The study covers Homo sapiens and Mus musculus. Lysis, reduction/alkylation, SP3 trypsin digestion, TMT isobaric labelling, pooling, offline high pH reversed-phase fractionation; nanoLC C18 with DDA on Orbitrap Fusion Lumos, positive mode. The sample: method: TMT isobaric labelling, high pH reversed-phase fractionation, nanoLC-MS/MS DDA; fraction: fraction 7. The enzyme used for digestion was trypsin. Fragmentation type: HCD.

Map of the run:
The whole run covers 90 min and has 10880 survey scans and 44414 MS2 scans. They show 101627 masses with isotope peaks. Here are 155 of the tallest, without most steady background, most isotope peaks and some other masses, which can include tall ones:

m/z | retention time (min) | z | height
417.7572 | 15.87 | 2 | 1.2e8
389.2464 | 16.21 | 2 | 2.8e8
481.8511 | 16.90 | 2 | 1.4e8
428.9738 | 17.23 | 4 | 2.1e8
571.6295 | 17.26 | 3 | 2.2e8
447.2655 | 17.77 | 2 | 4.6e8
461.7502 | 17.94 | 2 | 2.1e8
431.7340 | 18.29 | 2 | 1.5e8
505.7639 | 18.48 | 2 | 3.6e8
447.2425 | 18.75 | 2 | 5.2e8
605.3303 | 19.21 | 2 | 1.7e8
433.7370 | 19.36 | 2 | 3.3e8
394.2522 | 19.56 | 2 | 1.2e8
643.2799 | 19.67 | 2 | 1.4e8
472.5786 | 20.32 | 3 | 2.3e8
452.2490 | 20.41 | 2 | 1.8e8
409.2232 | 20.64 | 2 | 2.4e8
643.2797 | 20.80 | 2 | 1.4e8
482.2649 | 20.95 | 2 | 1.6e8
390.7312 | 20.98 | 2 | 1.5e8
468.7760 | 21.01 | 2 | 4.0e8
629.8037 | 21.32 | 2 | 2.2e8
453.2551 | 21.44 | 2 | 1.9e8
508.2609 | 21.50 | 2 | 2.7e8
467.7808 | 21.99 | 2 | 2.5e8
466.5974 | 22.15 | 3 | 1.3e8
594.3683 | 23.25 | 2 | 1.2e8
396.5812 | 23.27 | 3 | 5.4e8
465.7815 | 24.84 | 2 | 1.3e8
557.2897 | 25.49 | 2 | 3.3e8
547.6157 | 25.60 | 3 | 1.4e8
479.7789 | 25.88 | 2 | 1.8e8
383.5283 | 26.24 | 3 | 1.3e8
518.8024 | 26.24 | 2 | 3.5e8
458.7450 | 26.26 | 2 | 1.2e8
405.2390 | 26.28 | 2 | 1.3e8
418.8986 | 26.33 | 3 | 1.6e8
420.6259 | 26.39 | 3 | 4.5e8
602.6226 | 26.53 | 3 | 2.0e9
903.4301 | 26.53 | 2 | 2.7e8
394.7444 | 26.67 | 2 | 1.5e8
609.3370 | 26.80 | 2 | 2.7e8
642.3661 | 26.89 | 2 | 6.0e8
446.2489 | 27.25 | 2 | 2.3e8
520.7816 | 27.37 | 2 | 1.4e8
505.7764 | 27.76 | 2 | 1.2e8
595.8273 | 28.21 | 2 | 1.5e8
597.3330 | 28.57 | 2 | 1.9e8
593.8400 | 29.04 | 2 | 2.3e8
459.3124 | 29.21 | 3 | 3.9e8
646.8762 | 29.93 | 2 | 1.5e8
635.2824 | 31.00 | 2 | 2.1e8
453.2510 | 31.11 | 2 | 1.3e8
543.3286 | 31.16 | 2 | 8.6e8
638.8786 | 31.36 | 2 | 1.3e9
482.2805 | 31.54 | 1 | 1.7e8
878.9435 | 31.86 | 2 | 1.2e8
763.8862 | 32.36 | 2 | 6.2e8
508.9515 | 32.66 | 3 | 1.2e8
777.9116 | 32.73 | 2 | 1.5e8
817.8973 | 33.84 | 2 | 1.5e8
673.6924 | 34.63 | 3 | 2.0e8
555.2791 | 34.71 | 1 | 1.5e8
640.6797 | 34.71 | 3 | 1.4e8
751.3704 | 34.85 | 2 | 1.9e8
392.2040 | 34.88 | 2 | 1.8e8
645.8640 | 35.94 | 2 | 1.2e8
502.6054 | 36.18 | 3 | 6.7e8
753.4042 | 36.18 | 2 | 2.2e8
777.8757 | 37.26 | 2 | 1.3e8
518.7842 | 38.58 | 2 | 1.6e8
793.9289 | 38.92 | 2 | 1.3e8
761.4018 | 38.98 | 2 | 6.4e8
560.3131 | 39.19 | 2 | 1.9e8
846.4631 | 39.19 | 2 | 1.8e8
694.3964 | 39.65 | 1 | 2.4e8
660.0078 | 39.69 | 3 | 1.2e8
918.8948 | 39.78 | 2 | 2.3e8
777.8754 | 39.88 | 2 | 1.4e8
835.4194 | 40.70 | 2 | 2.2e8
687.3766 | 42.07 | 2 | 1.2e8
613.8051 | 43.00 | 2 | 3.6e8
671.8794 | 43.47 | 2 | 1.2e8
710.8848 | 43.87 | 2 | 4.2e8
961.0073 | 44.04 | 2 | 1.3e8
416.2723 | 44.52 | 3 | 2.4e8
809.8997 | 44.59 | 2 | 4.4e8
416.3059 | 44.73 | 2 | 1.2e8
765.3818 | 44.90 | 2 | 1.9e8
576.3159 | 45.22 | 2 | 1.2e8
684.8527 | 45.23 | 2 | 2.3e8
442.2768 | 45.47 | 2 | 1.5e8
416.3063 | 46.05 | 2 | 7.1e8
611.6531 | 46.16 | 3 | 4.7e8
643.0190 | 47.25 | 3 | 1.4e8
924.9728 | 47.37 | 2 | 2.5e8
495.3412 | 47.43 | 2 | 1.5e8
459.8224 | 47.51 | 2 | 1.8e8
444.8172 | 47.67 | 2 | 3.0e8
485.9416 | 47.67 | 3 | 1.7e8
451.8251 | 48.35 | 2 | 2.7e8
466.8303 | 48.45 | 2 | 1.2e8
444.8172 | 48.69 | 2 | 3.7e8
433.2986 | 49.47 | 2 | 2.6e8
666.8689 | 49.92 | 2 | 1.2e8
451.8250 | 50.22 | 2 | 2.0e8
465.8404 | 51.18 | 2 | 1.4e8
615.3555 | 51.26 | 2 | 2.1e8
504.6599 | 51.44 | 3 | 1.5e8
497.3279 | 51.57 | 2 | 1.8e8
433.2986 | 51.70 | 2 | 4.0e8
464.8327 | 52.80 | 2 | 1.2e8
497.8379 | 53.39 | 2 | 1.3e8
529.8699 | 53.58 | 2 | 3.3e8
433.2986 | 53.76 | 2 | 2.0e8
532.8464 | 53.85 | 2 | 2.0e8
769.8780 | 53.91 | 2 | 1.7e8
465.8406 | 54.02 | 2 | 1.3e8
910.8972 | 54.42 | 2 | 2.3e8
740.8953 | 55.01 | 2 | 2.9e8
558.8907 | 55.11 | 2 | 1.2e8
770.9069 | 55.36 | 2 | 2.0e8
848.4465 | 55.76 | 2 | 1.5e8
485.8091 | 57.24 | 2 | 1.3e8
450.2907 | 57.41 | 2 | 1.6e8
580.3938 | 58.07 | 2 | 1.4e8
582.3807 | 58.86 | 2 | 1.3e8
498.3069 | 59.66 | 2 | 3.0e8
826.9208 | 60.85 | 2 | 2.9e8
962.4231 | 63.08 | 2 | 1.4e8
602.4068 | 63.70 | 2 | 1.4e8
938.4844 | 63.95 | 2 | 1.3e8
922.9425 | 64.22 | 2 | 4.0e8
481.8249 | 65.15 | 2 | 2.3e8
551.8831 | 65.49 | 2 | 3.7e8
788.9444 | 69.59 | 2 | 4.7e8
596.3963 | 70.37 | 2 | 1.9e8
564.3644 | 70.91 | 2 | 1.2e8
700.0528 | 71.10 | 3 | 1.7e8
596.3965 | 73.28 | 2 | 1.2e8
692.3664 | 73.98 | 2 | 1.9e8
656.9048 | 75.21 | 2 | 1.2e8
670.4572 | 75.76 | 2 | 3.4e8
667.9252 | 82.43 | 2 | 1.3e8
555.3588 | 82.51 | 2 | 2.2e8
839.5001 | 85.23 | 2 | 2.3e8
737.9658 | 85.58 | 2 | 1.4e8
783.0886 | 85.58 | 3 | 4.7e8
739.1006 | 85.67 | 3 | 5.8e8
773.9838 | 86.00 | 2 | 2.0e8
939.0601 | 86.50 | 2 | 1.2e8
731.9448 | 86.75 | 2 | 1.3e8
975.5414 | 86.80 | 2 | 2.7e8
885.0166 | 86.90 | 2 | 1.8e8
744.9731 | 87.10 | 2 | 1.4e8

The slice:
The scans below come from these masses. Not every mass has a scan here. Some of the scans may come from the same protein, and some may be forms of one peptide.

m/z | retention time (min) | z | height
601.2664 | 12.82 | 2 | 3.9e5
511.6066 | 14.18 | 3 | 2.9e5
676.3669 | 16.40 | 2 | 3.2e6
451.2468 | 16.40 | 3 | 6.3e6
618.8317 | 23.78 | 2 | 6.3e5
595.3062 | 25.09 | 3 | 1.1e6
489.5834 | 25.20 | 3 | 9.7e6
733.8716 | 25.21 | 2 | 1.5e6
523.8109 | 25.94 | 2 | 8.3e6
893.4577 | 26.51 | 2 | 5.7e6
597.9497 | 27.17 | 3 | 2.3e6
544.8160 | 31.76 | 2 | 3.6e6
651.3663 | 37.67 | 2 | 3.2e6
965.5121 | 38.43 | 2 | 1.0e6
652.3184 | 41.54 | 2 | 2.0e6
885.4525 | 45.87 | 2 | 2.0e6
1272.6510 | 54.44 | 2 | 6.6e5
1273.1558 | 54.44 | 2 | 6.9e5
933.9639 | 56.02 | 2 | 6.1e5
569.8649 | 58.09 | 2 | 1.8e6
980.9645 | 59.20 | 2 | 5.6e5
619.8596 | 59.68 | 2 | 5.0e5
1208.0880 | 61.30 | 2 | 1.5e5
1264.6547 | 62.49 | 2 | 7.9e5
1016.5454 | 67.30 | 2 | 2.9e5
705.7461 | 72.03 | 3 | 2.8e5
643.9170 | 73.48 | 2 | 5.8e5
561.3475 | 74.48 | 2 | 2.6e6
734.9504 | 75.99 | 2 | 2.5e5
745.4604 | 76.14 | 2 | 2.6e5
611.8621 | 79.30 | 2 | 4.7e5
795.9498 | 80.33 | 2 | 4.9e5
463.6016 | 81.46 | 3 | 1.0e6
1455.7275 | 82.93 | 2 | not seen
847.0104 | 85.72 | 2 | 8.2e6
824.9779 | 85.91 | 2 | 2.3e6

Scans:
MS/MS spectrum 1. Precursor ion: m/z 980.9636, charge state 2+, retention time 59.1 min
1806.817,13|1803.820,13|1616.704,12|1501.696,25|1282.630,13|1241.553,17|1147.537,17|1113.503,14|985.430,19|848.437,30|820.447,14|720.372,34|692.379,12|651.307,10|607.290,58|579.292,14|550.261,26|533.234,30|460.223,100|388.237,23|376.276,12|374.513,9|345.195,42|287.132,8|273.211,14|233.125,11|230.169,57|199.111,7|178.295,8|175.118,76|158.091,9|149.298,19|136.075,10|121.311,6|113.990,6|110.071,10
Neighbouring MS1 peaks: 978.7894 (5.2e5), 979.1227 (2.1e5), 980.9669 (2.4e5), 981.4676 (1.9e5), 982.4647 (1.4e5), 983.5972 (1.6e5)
Peaks accounted for: y1 = 175.118 | y4 = 550.261 | y5 = 651.307 | y8 = 985.430 | y9 = 1113.503 | y10 = 1241.553 | y12 = 1501.696 | y13 = 1616.704 | b1 = 345.195 | b2 = 460.223 | b3 = 607.290 | b4 = 720.372 | b5 = 848.437 | b8 = 1147.537 | y1-NH3 = 158.091 | y4-NH3 = 533.234 | a3 = 579.292 | a4 = 692.379 | immonium Y = 136.075 | whole tag = 230.169
Best candidate: [TMT6plex]-DDFLQQNGYTPYDR - 0.99

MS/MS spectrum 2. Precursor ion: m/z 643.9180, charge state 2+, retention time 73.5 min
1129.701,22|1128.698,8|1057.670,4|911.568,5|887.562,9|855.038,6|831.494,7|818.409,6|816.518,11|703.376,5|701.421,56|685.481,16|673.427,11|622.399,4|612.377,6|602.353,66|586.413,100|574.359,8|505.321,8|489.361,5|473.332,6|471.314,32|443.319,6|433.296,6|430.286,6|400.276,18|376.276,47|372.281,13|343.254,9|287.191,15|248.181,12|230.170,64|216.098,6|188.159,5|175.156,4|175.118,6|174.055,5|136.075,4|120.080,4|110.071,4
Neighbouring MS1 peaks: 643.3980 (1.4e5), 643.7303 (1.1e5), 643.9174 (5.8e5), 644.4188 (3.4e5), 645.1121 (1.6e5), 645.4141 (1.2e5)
Peaks accounted for: y1 = 376.276 | y2 = 489.361 | y3 = 586.413 | y4 = 685.481 | y5 = 816.518 | y6 = 887.562 | b1 = 287.191 | b2 = 400.276 | b3 = 471.314 | b4 = 602.353 | b5 = 701.421 | b7 = 911.568 | a2 = 372.281 | a3 = 443.319 | a4 = 574.359 | a5 = 673.427 | whole tag = 230.170
Best candidate: [TMT6plex]-GLAMVPLK[TMT6plex] - 0.99

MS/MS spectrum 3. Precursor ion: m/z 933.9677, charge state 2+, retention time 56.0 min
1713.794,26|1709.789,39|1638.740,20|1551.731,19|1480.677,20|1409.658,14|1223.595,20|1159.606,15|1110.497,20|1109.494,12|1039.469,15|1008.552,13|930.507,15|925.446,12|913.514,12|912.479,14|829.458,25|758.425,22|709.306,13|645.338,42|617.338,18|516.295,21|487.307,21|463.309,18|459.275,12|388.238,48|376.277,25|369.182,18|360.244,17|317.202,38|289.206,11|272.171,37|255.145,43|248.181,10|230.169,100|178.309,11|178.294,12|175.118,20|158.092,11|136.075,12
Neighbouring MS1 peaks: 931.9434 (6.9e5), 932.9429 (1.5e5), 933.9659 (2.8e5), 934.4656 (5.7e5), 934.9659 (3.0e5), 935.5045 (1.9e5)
Peaks accounted for: y1 = 175.118 | y2 = 272.171 | y5 = 709.306 | y9 = 1109.494 | b1 = 317.202 | b2 = 388.238 | b3 = 459.275 | b4 = 516.295 | b5 = 645.338 | b6 = 758.425 | b7 = 829.458 | b8 = 930.507 | y1-NH3 = 158.092 | y2-NH3 = 255.145 | y3-NH3 = 369.182 | a1 = 289.206 | a2 = 360.244 | prec-NH3++ = 925.446 | immonium Y = 136.075 | whole tag = 230.169
Best candidate: [TMT6plex]-SAAGELATVEC[Carbamidomethyl]YNPR - 0.99

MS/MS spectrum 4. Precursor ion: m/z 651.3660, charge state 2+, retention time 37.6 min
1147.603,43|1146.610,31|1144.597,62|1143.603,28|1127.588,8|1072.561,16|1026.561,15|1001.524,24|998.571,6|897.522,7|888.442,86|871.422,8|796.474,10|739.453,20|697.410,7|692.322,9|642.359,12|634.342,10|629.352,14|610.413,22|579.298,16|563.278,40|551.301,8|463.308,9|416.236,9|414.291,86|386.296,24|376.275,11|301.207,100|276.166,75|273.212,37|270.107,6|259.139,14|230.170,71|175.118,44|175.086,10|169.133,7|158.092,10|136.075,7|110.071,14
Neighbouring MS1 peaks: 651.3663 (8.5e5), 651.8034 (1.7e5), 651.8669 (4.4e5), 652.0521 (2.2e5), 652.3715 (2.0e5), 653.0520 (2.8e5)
Peaks accounted for: y1 = 175.118 | y2 = 276.166 | y5 = 563.278 | y6 = 692.322 | y8 = 888.442 | y9 = 1001.524 | b1 = 301.207 | b2 = 414.291 | b4 = 610.413 | b5 = 739.453 | b6 = 796.474 | b7 = 897.522 | b8 = 1026.561 | y1-NH3 = 158.092 | y2-NH3 = 259.139 | y8-NH3 = 871.422 | a1 = 273.212 | a2 = 386.296 | a8 = 998.571 | prec-H2O++ = 642.359 | whole tag = 230.170
Best candidate: [TMT6plex]-ALPVEGTETR - 0.99

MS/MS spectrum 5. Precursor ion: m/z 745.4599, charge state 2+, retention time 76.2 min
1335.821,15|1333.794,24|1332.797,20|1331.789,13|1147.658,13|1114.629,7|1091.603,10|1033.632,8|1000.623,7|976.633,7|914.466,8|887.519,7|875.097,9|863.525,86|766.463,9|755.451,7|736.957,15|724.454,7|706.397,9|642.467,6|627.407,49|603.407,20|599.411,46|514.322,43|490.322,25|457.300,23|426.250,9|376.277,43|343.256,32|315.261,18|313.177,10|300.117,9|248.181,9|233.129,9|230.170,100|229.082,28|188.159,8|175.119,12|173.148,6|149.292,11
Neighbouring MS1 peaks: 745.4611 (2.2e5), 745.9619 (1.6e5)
Peaks accounted for: y1 = 376.277 | y2 = 490.322 | y3 = 603.407 | y4 = 766.463 | y5 = 863.525 | y7 = 1033.632 | b1 = 343.256 | b2 = 457.300 | b3 = 514.322 | b4 = 627.407 | b5 = 724.454 | b6 = 887.519 | a1 = 315.261 | a4 = 599.411 | prec-NH3++ = 736.957 | whole tag = 230.170
Best candidate: [TMT6plex]-LNGLPYLNK[TMT6plex] - 0.99

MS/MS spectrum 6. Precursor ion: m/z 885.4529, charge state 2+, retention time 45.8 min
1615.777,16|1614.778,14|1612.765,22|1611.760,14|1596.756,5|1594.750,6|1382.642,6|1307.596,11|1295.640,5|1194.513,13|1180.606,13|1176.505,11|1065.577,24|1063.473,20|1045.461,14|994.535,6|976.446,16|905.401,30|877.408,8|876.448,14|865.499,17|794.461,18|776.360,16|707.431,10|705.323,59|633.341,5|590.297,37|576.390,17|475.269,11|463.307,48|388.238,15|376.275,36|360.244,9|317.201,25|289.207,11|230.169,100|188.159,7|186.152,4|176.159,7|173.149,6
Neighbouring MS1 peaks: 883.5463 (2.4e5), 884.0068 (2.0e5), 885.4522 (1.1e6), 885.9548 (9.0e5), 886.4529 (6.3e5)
Peaks accounted for: y1 = 376.275 | y2 = 463.307 | y3 = 576.390 | y4 = 707.431 | y5 = 794.461 | y6 = 865.499 | y7 = 994.535 | y8 = 1065.577 | y9 = 1180.606 | y10 = 1295.640 | b1 = 317.201 | b2 = 388.238 | b3 = 475.269 | b4 = 590.297 | b5 = 705.323 | b6 = 776.360 | b7 = 905.401 | b8 = 976.446 | b9 = 1063.473 | b10 = 1194.513 | b11 = 1307.596 | b9-H2O = 1045.461 | b10-H2O = 1176.505 | a1 = 289.207 | a2 = 360.244 | a7 = 877.408 | prec-H2O++ = 876.448 | whole tag = 230.169
Best candidate: [TMT6plex]-SASDDAEASMISK[TMT6plex] - 0.99

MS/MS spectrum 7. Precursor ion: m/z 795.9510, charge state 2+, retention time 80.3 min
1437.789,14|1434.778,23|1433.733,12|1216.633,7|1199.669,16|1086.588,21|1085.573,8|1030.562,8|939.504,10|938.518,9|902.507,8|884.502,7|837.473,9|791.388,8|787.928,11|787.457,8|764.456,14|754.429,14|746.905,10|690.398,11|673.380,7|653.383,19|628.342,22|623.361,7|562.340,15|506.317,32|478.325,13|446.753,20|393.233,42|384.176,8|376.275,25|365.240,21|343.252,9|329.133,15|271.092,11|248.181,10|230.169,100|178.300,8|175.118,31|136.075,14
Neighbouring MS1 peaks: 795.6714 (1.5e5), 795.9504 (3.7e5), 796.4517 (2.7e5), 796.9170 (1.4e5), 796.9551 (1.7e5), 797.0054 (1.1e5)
Peaks accounted for: y1 = 376.275 | y3 = 562.340 | y4 = 690.398 | y5 = 837.473 | y6 = 938.518 | y7 = 1085.573 | b1 = 393.233 | b2 = 506.317 | b3 = 653.383 | b4 = 754.429 | b7 = 1086.588 | y4-NH3 = 673.380 | a1 = 365.240 | a2 = 478.325 | immonium Y = 136.075 | whole tag = 230.169
Best candidate: [TMT6plex]-YLFTFQGEK[TMT6plex] - 0.99

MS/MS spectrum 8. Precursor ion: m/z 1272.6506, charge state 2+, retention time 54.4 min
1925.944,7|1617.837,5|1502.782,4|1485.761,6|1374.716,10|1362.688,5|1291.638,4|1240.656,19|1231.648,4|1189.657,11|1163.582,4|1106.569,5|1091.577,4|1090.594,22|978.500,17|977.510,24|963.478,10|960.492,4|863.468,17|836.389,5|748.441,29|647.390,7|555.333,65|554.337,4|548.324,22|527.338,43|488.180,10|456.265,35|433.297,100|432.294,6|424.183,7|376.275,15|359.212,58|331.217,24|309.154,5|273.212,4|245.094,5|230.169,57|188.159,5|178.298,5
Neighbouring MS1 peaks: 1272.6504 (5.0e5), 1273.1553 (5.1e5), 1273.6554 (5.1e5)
Peaks accounted for: y1 = 376.275 | y2 = 433.297 | y3 = 548.324 | y4 = 647.390 | y5 = 748.441 | y6 = 863.468 | y7 = 977.510 | y8 = 1090.594 | y9 = 1189.657 | y13 = 1617.837 | b1 = 359.212 | b2 = 456.265 | b3 = 555.333 | y7-NH3 = 960.492 | y12-NH3 = 1485.761 | b8-CH4SO = 1106.569 | b9-CH4SO = 1163.582 | b10-CH4SO = 1291.638 | a1 = 331.217 | a3 = 527.338 | prec-CH4SO++ = 1240.656 | internal PM[Oxidation] = 245.094 | internal PM[Oxidation]QD = 488.180 | whole tag = 230.169
Best candidate: [TMT6plex]-EPVPM[Oxidation]QDQGQVLNDTVDGK[TMT6plex] - 0.99

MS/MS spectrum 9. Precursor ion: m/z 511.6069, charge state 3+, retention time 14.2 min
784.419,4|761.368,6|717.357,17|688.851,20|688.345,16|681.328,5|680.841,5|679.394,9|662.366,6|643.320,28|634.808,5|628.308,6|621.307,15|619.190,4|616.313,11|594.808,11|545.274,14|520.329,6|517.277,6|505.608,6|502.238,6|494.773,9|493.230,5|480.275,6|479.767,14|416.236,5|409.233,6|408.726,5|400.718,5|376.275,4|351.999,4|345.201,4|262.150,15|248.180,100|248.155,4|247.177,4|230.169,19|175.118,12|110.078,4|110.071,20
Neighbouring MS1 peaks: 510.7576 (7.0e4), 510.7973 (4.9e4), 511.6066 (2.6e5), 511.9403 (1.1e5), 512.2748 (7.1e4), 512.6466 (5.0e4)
Peaks accounted for: none made
Best candidate: unassigned

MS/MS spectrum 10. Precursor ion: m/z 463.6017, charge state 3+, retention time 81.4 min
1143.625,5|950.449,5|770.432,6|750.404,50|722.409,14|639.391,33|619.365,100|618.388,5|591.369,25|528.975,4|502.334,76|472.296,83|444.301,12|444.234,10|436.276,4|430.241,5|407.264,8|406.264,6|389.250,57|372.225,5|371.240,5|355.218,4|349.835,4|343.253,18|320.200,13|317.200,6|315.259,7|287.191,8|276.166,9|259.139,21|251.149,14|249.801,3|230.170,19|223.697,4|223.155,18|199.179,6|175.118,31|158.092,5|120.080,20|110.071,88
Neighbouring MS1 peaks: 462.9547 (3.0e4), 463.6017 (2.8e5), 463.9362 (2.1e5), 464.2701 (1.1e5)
Peaks accounted for: y1 = 175.118 | y2 = 276.166 | y3 = 389.250 | y4 = 502.334 | y5 = 639.391 | y5++ = 320.200 | y6 = 770.432 | b1 = 343.253 | b2 = 472.296 | b3 = 619.365 | b4 = 750.404 | b5++ = 444.234 | y1-NH3 = 158.092 | y2-NH3 = 259.139 | y3-H2O = 371.240 | y3-NH3 = 372.225 | a1 = 315.259 | a2 = 444.301 | a3 = 591.369 | a4 = 722.409 | internal HI-CO = 223.155 | internal HI = 251.149 | immonium H = 110.071 | immonium F = 120.080 | whole tag = 230.170
Best candidate: [TMT6plex]-LEFMHILTR - 0.99

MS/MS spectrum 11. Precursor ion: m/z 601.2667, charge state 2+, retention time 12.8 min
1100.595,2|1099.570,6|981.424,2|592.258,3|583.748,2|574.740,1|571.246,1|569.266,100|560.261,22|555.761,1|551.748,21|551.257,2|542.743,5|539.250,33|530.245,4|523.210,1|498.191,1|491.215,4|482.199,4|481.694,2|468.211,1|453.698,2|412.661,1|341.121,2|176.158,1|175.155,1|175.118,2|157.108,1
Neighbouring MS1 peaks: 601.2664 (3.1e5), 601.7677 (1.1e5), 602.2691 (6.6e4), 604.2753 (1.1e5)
Peaks accounted for: none made
Best candidate: no confident match

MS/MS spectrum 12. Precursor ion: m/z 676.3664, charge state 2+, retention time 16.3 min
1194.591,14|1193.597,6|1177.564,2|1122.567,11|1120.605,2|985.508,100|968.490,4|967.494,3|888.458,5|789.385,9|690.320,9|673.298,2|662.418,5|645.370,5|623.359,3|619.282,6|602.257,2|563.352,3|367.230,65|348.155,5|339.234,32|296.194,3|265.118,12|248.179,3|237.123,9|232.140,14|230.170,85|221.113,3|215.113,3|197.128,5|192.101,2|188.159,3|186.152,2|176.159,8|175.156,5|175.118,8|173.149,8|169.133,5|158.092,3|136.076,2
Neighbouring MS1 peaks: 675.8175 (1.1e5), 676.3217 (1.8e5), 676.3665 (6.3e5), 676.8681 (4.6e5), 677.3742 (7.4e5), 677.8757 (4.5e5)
Peaks accounted for: y1 = 175.118 | y2 = 232.140 | y7 = 619.282 | y8 = 690.320 | y9 = 789.385 | y10 = 888.458 | y11 = 985.508 | b1 = 367.230 | b3 = 563.352 | b4 = 662.418 | b10 = 1120.605 | y1-NH3 = 158.092 | y2-NH3 = 215.113 | y7-NH3 = 602.257 | y8-NH3 = 673.298 | y11-H2O = 967.494 | y11-NH3 = 968.490 | a1 = 339.234 | internal PV-CO = 169.133 | internal PV = 197.128 | whole tag = 230.170
Best candidate: [TMT6plex]-HPVVAGGSGEGR - 0.99

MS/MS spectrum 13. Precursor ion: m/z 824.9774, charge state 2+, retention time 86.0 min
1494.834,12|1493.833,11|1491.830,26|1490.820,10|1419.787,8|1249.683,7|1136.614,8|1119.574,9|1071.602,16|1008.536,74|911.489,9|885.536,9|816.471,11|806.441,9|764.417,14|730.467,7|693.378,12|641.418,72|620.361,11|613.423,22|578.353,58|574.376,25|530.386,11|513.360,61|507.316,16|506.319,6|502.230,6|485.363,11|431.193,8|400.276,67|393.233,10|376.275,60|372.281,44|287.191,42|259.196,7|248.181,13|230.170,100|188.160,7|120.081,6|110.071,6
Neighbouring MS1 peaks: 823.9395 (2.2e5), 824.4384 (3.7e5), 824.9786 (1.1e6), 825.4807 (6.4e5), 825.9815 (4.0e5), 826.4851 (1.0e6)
Peaks accounted for: y1 = 376.275 | y2 = 507.316 | y3 = 578.353 | y4 = 693.378 | y5 = 764.417 | y6 = 911.489 | y7 = 1008.536 | y9 = 1249.683 | b1 = 287.191 | b2 = 400.276 | b3 = 513.360 | b4 = 641.418 | b6 = 885.536 | b8 = 1071.602 | y8-NH3 = 1119.574 | a1 = 259.196 | a2 = 372.281 | a3 = 485.363 | a4 = 613.423 | prec-NH3++ = 816.471 | internal PFAD = 431.193 | internal PFADA = 502.230 | immonium F = 120.081 | whole tag = 230.170
Best candidate: [TMT6plex]-GLLQPFADAMK[TMT6plex] - 0.50; else [TMT6plex]-GILQPFADAMK[TMT6plex] - 0.50

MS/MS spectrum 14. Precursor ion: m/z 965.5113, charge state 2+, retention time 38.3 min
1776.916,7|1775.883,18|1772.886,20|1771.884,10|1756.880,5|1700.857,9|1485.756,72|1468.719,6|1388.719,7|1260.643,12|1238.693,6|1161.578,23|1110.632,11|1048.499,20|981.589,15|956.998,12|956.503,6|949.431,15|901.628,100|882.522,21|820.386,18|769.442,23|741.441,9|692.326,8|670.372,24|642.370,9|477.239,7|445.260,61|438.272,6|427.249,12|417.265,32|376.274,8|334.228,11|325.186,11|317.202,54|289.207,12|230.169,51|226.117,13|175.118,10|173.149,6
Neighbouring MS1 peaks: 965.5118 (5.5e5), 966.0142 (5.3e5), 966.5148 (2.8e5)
Peaks accounted for: y1 = 175.118 | y5 = 477.239 | y7 = 692.326 | y8 = 820.386 | y9 = 949.431 | y10 = 1048.499 | y11 = 1161.578 | y12 = 1260.643 | y13 = 1388.719 | y14 = 1485.756 | b1 = 317.202 | b2 = 445.260 | b4 = 670.372 | b5 = 769.442 | b6 = 882.522 | b7 = 981.589 | b8 = 1110.632 | b9 = 1238.693 | y14-NH3 = 1468.719 | b2-H2O = 427.249 | a1 = 289.207 | a2 = 417.265 | a4 = 642.370 | a5 = 741.441 | prec-H2O++ = 956.503 | prec-NH3++ = 956.998 | internal QP = 226.117 | internal PQV = 325.186 | internal PQVL = 438.272 | whole tag = 230.169
Best candidate: [TMT6plex]-SQPQVLVEQSQSASGR - 0.99

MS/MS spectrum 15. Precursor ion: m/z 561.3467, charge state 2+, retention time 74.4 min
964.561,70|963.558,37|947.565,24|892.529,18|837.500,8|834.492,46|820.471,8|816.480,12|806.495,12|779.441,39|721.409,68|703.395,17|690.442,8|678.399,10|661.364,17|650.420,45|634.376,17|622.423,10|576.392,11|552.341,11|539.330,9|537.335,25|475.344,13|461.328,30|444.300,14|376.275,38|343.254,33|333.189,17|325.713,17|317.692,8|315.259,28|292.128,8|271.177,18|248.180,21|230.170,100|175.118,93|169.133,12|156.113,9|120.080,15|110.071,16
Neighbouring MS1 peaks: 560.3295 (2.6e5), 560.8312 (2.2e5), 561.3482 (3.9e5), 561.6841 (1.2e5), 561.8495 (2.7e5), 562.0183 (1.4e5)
Peaks accounted for: y1 = 175.118 | y5 = 678.399 | y6 = 779.441 | b1 = 343.254 | b2 = 444.300 | b3 = 634.376 | b4 = 721.409 | b5 = 834.492 | y2-NH3 = 271.177 | y5-NH3 = 661.364 | b4-H2O = 703.395 | b5-H2O = 816.480 | a1 = 315.259 | a5 = 806.495 | prec-H2O++ = 552.341 | internal TW[Trp->Kynurenin] = 292.128 | whole tag = 230.170
Best candidate: [TMT6plex]-ITW[Trp->Kynurenin]SIIR - 0.90

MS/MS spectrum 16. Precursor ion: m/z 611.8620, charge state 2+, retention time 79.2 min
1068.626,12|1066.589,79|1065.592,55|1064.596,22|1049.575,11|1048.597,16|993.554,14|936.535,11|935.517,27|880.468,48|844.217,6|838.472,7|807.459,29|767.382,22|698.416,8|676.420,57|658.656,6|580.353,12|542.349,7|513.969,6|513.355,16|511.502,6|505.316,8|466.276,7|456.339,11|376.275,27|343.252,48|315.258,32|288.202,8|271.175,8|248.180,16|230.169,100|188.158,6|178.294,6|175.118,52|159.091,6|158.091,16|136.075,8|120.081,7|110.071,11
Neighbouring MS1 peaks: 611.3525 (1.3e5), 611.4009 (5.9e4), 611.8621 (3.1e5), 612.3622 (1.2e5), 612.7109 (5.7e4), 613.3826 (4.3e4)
Peaks accounted for: y1 = 175.118 | y2 = 288.202 | y6 = 767.382 | y7 = 880.468 | b1 = 343.252 | b2 = 456.339 | b3 = 513.355 | b4 = 676.420 | b5 = 807.459 | b6 = 935.517 | b7 = 1048.597 | y1-NH3 = 158.091 | y2-NH3 = 271.175 | a1 = 315.258 | immonium Y = 136.075 | whole tag = 230.169
Best candidate: [TMT6plex]-ILGYMQLR - 0.99

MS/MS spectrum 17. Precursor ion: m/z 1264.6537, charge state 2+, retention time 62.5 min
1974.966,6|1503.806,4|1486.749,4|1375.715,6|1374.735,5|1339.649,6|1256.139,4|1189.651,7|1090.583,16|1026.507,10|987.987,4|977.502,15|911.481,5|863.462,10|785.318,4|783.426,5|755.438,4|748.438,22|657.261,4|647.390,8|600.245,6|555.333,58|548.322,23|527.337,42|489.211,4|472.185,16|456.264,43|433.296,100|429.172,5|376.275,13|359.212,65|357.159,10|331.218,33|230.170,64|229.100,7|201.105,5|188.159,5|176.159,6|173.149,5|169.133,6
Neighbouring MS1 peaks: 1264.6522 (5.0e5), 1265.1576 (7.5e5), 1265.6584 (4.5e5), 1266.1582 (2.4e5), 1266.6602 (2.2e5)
Relative to scan 8, the neutral mass is about 15.99 Da lighter. Shared peaks include that scan's y2, y3, y4, y5, y6, y7, y8 and y9.
Peaks accounted for: y1 = 376.275 | y2 = 433.296 | y3 = 548.322 | y4 = 647.390 | y5 = 748.438 | y6 = 863.462 | y7 = 977.502 | y8 = 1090.583 | y9 = 1189.651 | y11 = 1374.735 | b1 = 359.212 | b2 = 456.264 | b3 = 555.333 | b5 = 783.426 | b6 = 911.481 | b7 = 1026.507 | b10 = 1339.649 | a1 = 331.218 | a3 = 527.337 | prec-NH3++ = 1256.139 | internal PM-CO = 201.105 | internal PM = 229.100 | internal PMQ = 357.159 | internal QDQG = 429.172 | internal PMQD = 472.185 | internal PMQDQ = 600.245 | internal PMQDQG = 657.261 | whole tag = 230.170
Best candidate: [TMT6plex]-EPVPMQDQGQVLNDTVDGK[TMT6plex] - 0.99

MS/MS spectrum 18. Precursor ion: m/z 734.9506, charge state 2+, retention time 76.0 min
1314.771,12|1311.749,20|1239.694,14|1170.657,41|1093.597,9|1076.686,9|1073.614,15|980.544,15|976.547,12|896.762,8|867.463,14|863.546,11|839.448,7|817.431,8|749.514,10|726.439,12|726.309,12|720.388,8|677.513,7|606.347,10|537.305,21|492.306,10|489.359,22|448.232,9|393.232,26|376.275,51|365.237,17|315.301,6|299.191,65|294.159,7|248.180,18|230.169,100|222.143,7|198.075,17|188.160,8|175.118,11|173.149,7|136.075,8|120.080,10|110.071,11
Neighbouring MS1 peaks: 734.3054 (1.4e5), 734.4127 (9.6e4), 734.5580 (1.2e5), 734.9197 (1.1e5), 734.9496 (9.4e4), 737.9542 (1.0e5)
Peaks accounted for: y1 = 376.275 | y2 = 489.359 | y4 = 749.514 | y5 = 863.546 | y7 = 1076.686 | b1 = 393.232 | b2 = 492.306 | b3 = 606.347 | b4 = 720.388 | b5 = 867.463 | b6 = 980.544 | a1 = 365.237 | prec-NH3++ = 726.439 | immonium F = 120.080 | immonium Y = 136.075 | whole tag = 230.169
Best candidate: [TMT6plex]-YVNNFILK[TMT6plex] - 0.99

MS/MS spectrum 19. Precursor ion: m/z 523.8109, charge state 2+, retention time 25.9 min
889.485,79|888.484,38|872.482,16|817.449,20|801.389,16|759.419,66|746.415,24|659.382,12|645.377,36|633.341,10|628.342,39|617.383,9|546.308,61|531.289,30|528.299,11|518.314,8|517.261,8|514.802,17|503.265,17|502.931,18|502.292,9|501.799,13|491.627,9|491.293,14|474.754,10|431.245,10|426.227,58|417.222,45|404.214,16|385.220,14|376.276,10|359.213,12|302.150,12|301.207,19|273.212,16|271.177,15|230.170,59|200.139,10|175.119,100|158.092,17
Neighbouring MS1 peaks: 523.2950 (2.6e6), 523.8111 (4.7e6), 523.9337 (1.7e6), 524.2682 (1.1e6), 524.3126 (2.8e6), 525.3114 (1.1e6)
Peaks accounted for: y1 = 175.119 | y6 = 659.382 | y7 = 746.415 | b1 = 301.207 | b4 = 546.308 | b5 = 645.377 | b6 = 759.419 | y1-NH3 = 158.092 | y2-NH3 = 271.177 | y3-NH3 = 385.220 | b4-H2O = 528.299 | a1 = 273.212 | a4 = 518.314 | a5 = 617.383 | prec-H2O++ = 514.802 | whole tag = 230.170
Best candidate: [TMT6plex]-ASGTVNIR - 0.99

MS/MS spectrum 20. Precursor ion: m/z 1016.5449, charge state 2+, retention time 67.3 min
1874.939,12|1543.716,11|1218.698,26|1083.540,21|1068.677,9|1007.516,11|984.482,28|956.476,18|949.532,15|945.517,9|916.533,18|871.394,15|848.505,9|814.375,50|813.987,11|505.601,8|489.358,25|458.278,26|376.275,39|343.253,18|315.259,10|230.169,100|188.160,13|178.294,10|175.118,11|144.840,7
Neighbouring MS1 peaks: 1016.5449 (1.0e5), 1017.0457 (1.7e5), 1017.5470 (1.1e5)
Peaks accounted for: none made
Best candidate: unknown

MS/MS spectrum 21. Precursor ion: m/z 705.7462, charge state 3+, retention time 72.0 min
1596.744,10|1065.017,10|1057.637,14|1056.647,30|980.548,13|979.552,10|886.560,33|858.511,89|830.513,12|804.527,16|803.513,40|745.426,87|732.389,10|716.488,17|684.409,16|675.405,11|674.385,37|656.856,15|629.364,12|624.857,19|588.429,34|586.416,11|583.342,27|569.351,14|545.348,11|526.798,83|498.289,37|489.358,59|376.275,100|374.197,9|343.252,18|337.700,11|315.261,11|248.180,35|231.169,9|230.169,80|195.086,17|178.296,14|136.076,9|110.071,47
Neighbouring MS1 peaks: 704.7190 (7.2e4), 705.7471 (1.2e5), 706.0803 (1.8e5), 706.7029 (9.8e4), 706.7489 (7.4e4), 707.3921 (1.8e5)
Peaks accounted for: y1 = 376.275 | y2 = 489.358 | y3 = 588.429 | y4 = 716.488 | y5 = 803.513 | y9++ = 629.364 | b3 = 545.348 | b4 = 674.385 | b5 = 745.426 | b6 = 858.511 | b7++ = 498.289 | b8++ = 526.798 | b9++ = 583.342 | b10++ = 656.856 | a6 = 830.513 | prec-CH4SO+++ = 684.409 | internal HG = 195.086 | immonium H = 110.071 | whole tag = 230.169
Best candidate: [TMT6plex]-TTIEAIHGLM[Oxidation]SQVIK[TMT6plex] - 0.99

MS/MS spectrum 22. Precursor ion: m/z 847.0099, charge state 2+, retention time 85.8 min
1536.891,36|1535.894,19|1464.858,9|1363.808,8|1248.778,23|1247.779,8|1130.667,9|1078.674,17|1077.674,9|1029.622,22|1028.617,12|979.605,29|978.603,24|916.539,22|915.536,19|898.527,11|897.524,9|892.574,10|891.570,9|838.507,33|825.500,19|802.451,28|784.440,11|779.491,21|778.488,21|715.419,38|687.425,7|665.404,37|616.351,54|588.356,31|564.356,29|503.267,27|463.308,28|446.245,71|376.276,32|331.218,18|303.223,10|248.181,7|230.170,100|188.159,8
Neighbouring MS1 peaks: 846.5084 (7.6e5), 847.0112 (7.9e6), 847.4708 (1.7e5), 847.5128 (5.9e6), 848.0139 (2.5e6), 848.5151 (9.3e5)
Peaks accounted for: y1 = 376.276 | y2 = 463.308 | y3 = 564.356 | y4 = 665.404 | y5 = 778.488 | y6 = 891.570 | y7 = 978.603 | y8 = 1077.674 | y10 = 1247.779 | b1 = 331.218 | b2 = 446.245 | b3 = 503.267 | b4 = 616.351 | b5 = 715.419 | b6 = 802.451 | b7 = 915.536 | b8 = 1028.617 | b6-H2O = 784.440 | b7-H2O = 897.524 | a1 = 303.223 | a4 = 588.356 | a5 = 687.425 | whole tag = 230.170 | y5 M+1 = 779.491 | y6 M+1 = 892.574 | y7 M+1 = 979.605
Best candidate: [TMT6plex]-TDGLVSLLTTSK[TMT6plex] - 0.99

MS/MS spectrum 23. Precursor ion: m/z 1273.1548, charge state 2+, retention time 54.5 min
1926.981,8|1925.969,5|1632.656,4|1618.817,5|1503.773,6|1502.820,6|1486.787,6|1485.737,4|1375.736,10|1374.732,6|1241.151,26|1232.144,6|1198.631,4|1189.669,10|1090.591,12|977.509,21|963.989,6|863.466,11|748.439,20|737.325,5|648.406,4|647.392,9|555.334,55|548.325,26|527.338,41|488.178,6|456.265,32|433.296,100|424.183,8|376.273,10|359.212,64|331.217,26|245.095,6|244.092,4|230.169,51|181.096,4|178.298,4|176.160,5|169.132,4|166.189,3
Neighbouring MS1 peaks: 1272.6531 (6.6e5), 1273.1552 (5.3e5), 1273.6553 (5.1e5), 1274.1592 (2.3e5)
Peaks accounted for: y1 = 376.273 | y2 = 433.296 | y3 = 548.325 | y4 = 647.392 | y5 = 748.439 | y6 = 863.466 | y7 = 977.509 | y8 = 1090.591 | y9 = 1189.669 | y11 = 1374.732 | b1 = 359.212 | b2 = 456.265 | b3 = 555.334 | y16-CH4SO = 1925.969 | a1 = 331.217 | a3 = 527.338 | internal QD = 244.092 | internal PM[Oxidation] = 245.095 | internal PM[Oxidation]QD = 488.178 | whole tag = 230.169 | y11 M+1 = 1375.736 | y16-CH4SO M+1 = 1926.981
Best candidate: [TMT6plex]-EPVPM[Oxidation]QDQGQVLNDTVDGK[TMT6plex] picked at isotope +1 - 0.90; else [TMT6plex]-EPVP[Oxidation]MQDQGQVLNDTVDGK[TMT6plex] picked at isotope +1 - 0.05

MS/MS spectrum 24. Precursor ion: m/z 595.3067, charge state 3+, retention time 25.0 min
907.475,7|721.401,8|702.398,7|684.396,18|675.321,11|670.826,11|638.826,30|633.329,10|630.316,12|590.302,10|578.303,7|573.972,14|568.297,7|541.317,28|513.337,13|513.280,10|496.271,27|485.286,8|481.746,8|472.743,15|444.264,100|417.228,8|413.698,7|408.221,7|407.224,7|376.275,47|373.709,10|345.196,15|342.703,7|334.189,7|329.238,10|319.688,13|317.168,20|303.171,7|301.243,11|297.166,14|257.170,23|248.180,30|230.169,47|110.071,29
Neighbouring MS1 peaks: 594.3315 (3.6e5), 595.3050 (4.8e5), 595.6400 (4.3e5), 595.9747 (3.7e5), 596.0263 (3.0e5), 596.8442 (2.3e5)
Peaks accounted for: y1 = 376.275 | y2 = 513.337 | y2++ = 257.170 | y4 = 684.396 | y4++ = 342.703 | y5++ = 407.224 | y10++ = 670.826 | b1 = 329.238 | b2 = 444.264 | b3 = 541.317 | y4-NH3++ = 334.189 | y10-CH4SO++ = 638.826 | b5-CH4SO = 721.401 | b7-CH4SO = 907.475 | a1 = 301.243 | prec-CH4SO+++ = 573.972 | immonium H = 110.071 | whole tag = 230.169
Best candidate: [TMT6plex]-VDPPM[Oxidation]GEEGNHK[TMT6plex] - 0.99

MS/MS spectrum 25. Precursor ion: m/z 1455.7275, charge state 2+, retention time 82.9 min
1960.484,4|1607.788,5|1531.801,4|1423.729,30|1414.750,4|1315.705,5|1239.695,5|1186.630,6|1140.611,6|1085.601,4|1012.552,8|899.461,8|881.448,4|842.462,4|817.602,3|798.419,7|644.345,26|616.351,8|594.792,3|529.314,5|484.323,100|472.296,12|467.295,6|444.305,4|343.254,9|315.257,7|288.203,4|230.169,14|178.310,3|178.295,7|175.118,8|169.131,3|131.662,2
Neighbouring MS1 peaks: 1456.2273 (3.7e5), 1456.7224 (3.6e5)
Peaks accounted for: y1 = 175.118 | y2 = 288.203 | y4 = 484.323 | y8 = 842.462 | y11 = 1085.601 | y12 = 1186.630 | y13 = 1315.705 | y15 = 1607.788 | b1 = 343.254 | b2 = 472.296 | b3 = 529.314 | b4 = 644.345 | y4-NH3 = 467.295 | b6-CH4SO = 798.419 | b7-CH4SO = 899.461 | b8-CH4SO = 1012.552 | b9-CH4SO = 1140.611 | a1 = 315.257 | a2 = 444.305 | a4 = 616.351 | prec-CH4SO++ = 1423.729 | whole tag = 230.169
Best candidate: [TMT6plex]-LEGDM[Oxidation]ATIQVYEETSGVSVGDPVLR - 0.99

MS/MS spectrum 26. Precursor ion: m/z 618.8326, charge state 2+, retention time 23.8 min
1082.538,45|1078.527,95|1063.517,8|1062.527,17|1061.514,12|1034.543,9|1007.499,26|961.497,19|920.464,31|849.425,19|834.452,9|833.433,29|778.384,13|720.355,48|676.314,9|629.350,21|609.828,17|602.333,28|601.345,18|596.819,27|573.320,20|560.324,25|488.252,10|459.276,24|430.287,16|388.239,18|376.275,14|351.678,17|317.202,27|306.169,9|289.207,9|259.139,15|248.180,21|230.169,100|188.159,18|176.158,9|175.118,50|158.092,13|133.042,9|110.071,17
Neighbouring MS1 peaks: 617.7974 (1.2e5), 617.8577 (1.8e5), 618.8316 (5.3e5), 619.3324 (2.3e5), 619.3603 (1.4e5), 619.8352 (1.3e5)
Peaks accounted for: y1 = 175.118 | y6 = 778.384 | y7 = 849.425 | y8 = 920.464 | b1 = 317.202 | b2 = 388.239 | b3 = 459.276 | b4 = 560.324 | b5 = 720.355 | b6 = 833.433 | b7 = 961.497 | y1-NH3 = 158.092 | y2-NH3 = 259.139 | a1 = 289.207 | prec-H2O++ = 609.828 | immonium C(cam) = 133.042 | whole tag = 230.169
Best candidate: [TMT6plex]-SAATC[Carbamidomethyl]LQTR - 0.99

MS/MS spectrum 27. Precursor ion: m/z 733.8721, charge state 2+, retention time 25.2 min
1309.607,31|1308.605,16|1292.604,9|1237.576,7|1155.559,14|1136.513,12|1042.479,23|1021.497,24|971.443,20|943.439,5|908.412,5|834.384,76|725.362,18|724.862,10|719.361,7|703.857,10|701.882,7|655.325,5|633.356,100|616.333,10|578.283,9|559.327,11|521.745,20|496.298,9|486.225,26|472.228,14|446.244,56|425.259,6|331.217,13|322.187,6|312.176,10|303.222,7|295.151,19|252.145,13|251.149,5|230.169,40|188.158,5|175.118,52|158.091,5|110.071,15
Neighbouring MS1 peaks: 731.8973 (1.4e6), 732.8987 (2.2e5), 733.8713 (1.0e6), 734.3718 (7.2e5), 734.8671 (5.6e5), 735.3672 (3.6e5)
Peaks accounted for: y1 = 175.118 | y2 = 312.176 | y3 = 425.259 | y4 = 496.298 | y5 = 633.356 | y7 = 908.412 | y8 = 1021.497 | y9 = 1136.513 | b1 = 331.217 | b2 = 446.244 | b3 = 559.327 | b4 = 719.361 | b5 = 834.384 | b6 = 971.443 | b6++ = 486.225 | b7 = 1042.479 | b7++ = 521.745 | b8 = 1155.559 | b8++ = 578.283 | y1-NH3 = 158.091 | y2-NH3 = 295.151 | y5-NH3 = 616.333 | a1 = 303.222 | prec-H2O++ = 724.862 | prec-NH3++ = 725.362 | internal LH = 251.149 | internal HAL = 322.187 | immonium H = 110.071 | whole tag = 230.169
Best candidate: [TMT6plex]-TDLC[Carbamidomethyl]DHALHR - 0.99

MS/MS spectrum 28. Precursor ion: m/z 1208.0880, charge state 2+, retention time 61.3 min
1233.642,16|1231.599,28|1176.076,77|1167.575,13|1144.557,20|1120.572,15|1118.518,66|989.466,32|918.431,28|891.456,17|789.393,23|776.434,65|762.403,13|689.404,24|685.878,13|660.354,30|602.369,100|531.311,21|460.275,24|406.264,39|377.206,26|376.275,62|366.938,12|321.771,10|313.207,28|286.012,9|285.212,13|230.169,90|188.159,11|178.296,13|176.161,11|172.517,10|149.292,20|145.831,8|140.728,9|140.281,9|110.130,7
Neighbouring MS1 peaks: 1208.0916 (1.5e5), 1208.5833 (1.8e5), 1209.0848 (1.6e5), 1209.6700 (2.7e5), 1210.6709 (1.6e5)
Peaks accounted for: y1 = 376.275 | y3 = 602.369 | y4 = 689.404 | y5 = 776.434 | y6 = 891.456 | y8 = 1120.572 | y9 = 1233.642 | b1 = 377.206 | b2-CH4SO = 460.275 | b3-CH4SO = 531.311 | b4-CH4SO = 660.354 | b5-CH4SO = 789.393 | b8-CH4SO = 1118.518 | b9-CH4SO = 1231.599 | whole tag = 230.169
Best candidate: [TMT6plex]-M[Oxidation]FAEEEAELTQDSSPEK[TMT6plex] - 0.99

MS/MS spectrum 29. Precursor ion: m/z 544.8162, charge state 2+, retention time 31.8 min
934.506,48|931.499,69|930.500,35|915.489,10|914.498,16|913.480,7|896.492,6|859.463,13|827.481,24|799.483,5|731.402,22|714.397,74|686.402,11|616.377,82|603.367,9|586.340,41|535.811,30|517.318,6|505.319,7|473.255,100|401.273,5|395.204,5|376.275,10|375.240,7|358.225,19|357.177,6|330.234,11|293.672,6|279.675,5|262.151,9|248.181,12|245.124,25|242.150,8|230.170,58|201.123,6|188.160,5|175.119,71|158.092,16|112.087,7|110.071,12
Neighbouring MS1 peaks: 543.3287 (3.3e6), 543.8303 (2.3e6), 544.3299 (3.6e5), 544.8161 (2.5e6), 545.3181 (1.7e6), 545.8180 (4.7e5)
Peaks accounted for: y1 = 175.119 | y2 = 262.151 | y5 = 616.377 | y6 = 731.402 | b1 = 358.225 | b2 = 473.255 | b3 = 586.340 | b4 = 714.397 | b5 = 827.481 | y1-NH3 = 158.092 | y2-NH3 = 245.124 | a1 = 330.234 | a4 = 686.402 | a5 = 799.483 | prec-H2O++ = 535.811 | internal LS = 201.123 | internal LQ = 242.150 | internal DLQ = 357.177 | immonium R-NH3 = 112.087 | whole tag = 230.170
Best candidate: [TMT6plex]-QDLQLSR - 0.99

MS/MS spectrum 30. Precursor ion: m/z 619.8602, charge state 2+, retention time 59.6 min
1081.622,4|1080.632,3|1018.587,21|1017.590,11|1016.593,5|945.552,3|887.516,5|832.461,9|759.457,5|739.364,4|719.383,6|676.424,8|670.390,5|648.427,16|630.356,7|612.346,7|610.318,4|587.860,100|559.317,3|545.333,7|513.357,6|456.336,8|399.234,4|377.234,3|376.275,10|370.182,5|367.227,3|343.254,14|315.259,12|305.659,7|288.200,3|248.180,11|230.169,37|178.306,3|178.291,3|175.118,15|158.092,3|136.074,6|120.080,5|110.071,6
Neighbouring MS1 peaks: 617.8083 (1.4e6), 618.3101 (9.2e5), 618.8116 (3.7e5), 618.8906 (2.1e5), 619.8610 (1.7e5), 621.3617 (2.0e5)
Against scan 16, the neutral mass is about 16.00 Da heavier. Recurring here: that scan's b1, b2, b3, b4, y1 and y2.
Peaks accounted for: y1 = 175.118 | y2 = 288.200 | b1 = 343.254 | b2 = 456.336 | b3 = 513.357 | b4 = 676.424 | y1-NH3 = 158.092 | y3-NH3 = 399.234 | y6-CH4SO = 719.383 | y7-CH4SO = 832.461 | b5-CH4SO = 759.457 | b6-CH4SO = 887.516 | a1 = 315.259 | a4 = 648.427 | prec-CH4SO++ = 587.860 | immonium Y = 136.074 | whole tag = 230.169
Best candidate: [TMT6plex]-ILGYM[Oxidation]QLR - 0.99

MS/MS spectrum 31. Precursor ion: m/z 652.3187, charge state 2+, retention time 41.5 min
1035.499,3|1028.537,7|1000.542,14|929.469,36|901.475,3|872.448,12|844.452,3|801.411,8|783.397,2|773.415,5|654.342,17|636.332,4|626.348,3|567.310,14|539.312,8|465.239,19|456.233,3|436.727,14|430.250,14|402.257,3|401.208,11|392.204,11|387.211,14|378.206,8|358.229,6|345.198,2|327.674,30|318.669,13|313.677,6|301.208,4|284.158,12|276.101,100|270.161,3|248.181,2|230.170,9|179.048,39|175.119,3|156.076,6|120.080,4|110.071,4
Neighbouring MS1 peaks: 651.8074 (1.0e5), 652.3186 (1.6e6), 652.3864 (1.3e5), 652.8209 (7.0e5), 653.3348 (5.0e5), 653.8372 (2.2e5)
Peaks accounted for: y1 = 179.048 | y2 = 276.101 | b1 = 301.208 | b2 = 430.250 | b3 = 567.310 | b4 = 654.342 | b5 = 801.411 | b5++ = 401.208 | b6 = 872.448 | b6++ = 436.727 | b7 = 929.469 | b7++ = 465.239 | b8 = 1028.537 | b4-H2O = 636.332 | b5-H2O = 783.397 | b5-H2O++ = 392.204 | b7-H2O++ = 456.233 | a2 = 402.257 | a3 = 539.312 | a4 = 626.348 | a5 = 773.415 | a6 = 844.452 | a7 = 901.475 | a8 = 1000.542 | immonium H = 110.071 | immonium F = 120.080 | whole tag = 230.170
Best candidate: [TMT6plex]-AEHSFAGVPC[Carbamidomethyl] - 0.99

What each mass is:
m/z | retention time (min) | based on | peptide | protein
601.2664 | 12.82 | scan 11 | no label | -
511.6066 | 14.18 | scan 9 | no label | -
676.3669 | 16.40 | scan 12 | [TMT6plex]-HPVVAGGSGEGR | Larp1
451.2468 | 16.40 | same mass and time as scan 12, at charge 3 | [TMT6plex]-HPVVAGGSGEGR | Larp1
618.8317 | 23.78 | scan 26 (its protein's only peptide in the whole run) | [TMT6plex]-SAATC[Carbamidomethyl]LQTR | Pdp1 (rests on one peptide)
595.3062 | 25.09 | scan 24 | [TMT6plex]-VDPPM[Oxidation]GEEGNHK[TMT6plex] | Larp1
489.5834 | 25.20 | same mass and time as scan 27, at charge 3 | [TMT6plex]-TDLC[Carbamidomethyl]DHALHR | Cnpy2
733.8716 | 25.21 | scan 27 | [TMT6plex]-TDLC[Carbamidomethyl]DHALHR | Cnpy2
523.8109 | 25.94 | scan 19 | [TMT6plex]-ASGTVNIR | Tars1
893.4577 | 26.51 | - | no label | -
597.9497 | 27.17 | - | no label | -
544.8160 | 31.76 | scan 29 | [TMT6plex]-QDLQLSR | Sil1
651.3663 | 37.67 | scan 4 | [TMT6plex]-ALPVEGTETR | Cops5
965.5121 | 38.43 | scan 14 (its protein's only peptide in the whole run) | [TMT6plex]-SQPQVLVEQSQSASGR | Mdc1 (rests on one peptide)
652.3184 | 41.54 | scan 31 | [TMT6plex]-AEHSFAGVPC[Carbamidomethyl] | Galk1
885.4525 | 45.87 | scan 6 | [TMT6plex]-SASDDAEASMISK[TMT6plex] | Cul1
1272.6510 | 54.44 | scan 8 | [TMT6plex]-EPVPM[Oxidation]QDQGQVLNDTVDGK[TMT6plex] | Rasa1
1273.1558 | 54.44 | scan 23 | [TMT6plex]-EPVPM[Oxidation]QDQGQVLNDTVDGK[TMT6plex] picked at isotope +1 (site uncertain) | Rasa1
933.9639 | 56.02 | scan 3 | [TMT6plex]-SAAGELATVEC[Carbamidomethyl]YNPR | Klhl9
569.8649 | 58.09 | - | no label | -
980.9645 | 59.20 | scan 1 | [TMT6plex]-DDFLQQNGYTPYDR | Atp6v1a
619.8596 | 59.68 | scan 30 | [TMT6plex]-ILGYM[Oxidation]QLR | Mtnd1 (or a close relative)
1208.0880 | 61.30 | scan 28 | [TMT6plex]-M[Oxidation]FAEEEAELTQDSSPEK[TMT6plex] | Sil1
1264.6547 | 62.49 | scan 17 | [TMT6plex]-EPVPMQDQGQVLNDTVDGK[TMT6plex] | Rasa1
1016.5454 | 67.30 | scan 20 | no label | -
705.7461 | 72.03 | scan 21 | [TMT6plex]-TTIEAIHGLM[Oxidation]SQVIK[TMT6plex] | Cops5
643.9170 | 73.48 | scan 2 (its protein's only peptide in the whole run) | [TMT6plex]-GLAMVPLK[TMT6plex] | AOX1 (rests on one peptide)
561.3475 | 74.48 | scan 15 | [TMT6plex]-ITW[Trp->Kynurenin]SIIR | Atp6v1a
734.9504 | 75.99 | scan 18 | [TMT6plex]-YVNNFILK[TMT6plex] | Klhl9
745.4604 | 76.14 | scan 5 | [TMT6plex]-LNGLPYLNK[TMT6plex] | Extl3
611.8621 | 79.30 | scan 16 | [TMT6plex]-ILGYMQLR | Mtnd1 (or a close relative)
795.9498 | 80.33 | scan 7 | [TMT6plex]-YLFTFQGEK[TMT6plex] | Extl3
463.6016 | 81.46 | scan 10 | [TMT6plex]-LEFMHILTR | Casp3
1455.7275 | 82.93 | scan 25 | [TMT6plex]-LEGDM[Oxidation]ATIQVYEETSGVSVGDPVLR | Atp6v1a
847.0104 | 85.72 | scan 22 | [TMT6plex]-TDGLVSLLTTSK[TMT6plex] | Galk1
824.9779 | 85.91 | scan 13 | [TMT6plex]-GLLQPFADAMK[TMT6plex] (I or L uncertain) | Mtnd1 (or a close relative)

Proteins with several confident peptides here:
- Scans 1, 15 and 25: 3 peptides of V-type proton ATPase catalytic subunit A (Atp6v1a, P50516). These scans cover residues 57-81, 517-530 and 565-571 of its 617 residues.
- Scans 3 and 18: 2 peptides of Kelch-like protein 9 (Klhl9, Q6ZPT1). These scans cover residues 172-179 and 408-422 of its 617 residues.
- Scans 4 and 21: 2 peptides of COP9 signalosome complex subunit 5 (Cops5, O35864). These scans cover residues 97-106 and 310-324 of its 334 residues.
- Scans 5 and 7: 2 peptides of Exostosin-like 3 (Extl3, Q9WVL6). These scans cover residues 340-348 and 682-690 of its 918 residues.
- Scans 12 and 24: 2 peptides of La-related protein 1 (Larp1, Q6ZQ58). These scans cover residues 1003-1014 and 1016-1027 of its 1072 residues.
- Scans 13, 16 and 30: 2 peptides of NADH-ubiquinone oxidoreductase chain 1 (Mtnd1, P03888). These scans cover residues 27-34 and 44-54 of its 318 residues. Each could also come from a close relative.
- Scans 22 and 31: 2 peptides of Galactokinase (Galk1, Q9R0N0). These scans cover residues 69-80 and 173-182 of its 392 residues.
- Scans 28 and 29: 2 peptides of Nucleotide exchange factor SIL1 (Sil1, Q9EPK6). These scans cover residues 348-364 and 418-424 of its 465 residues.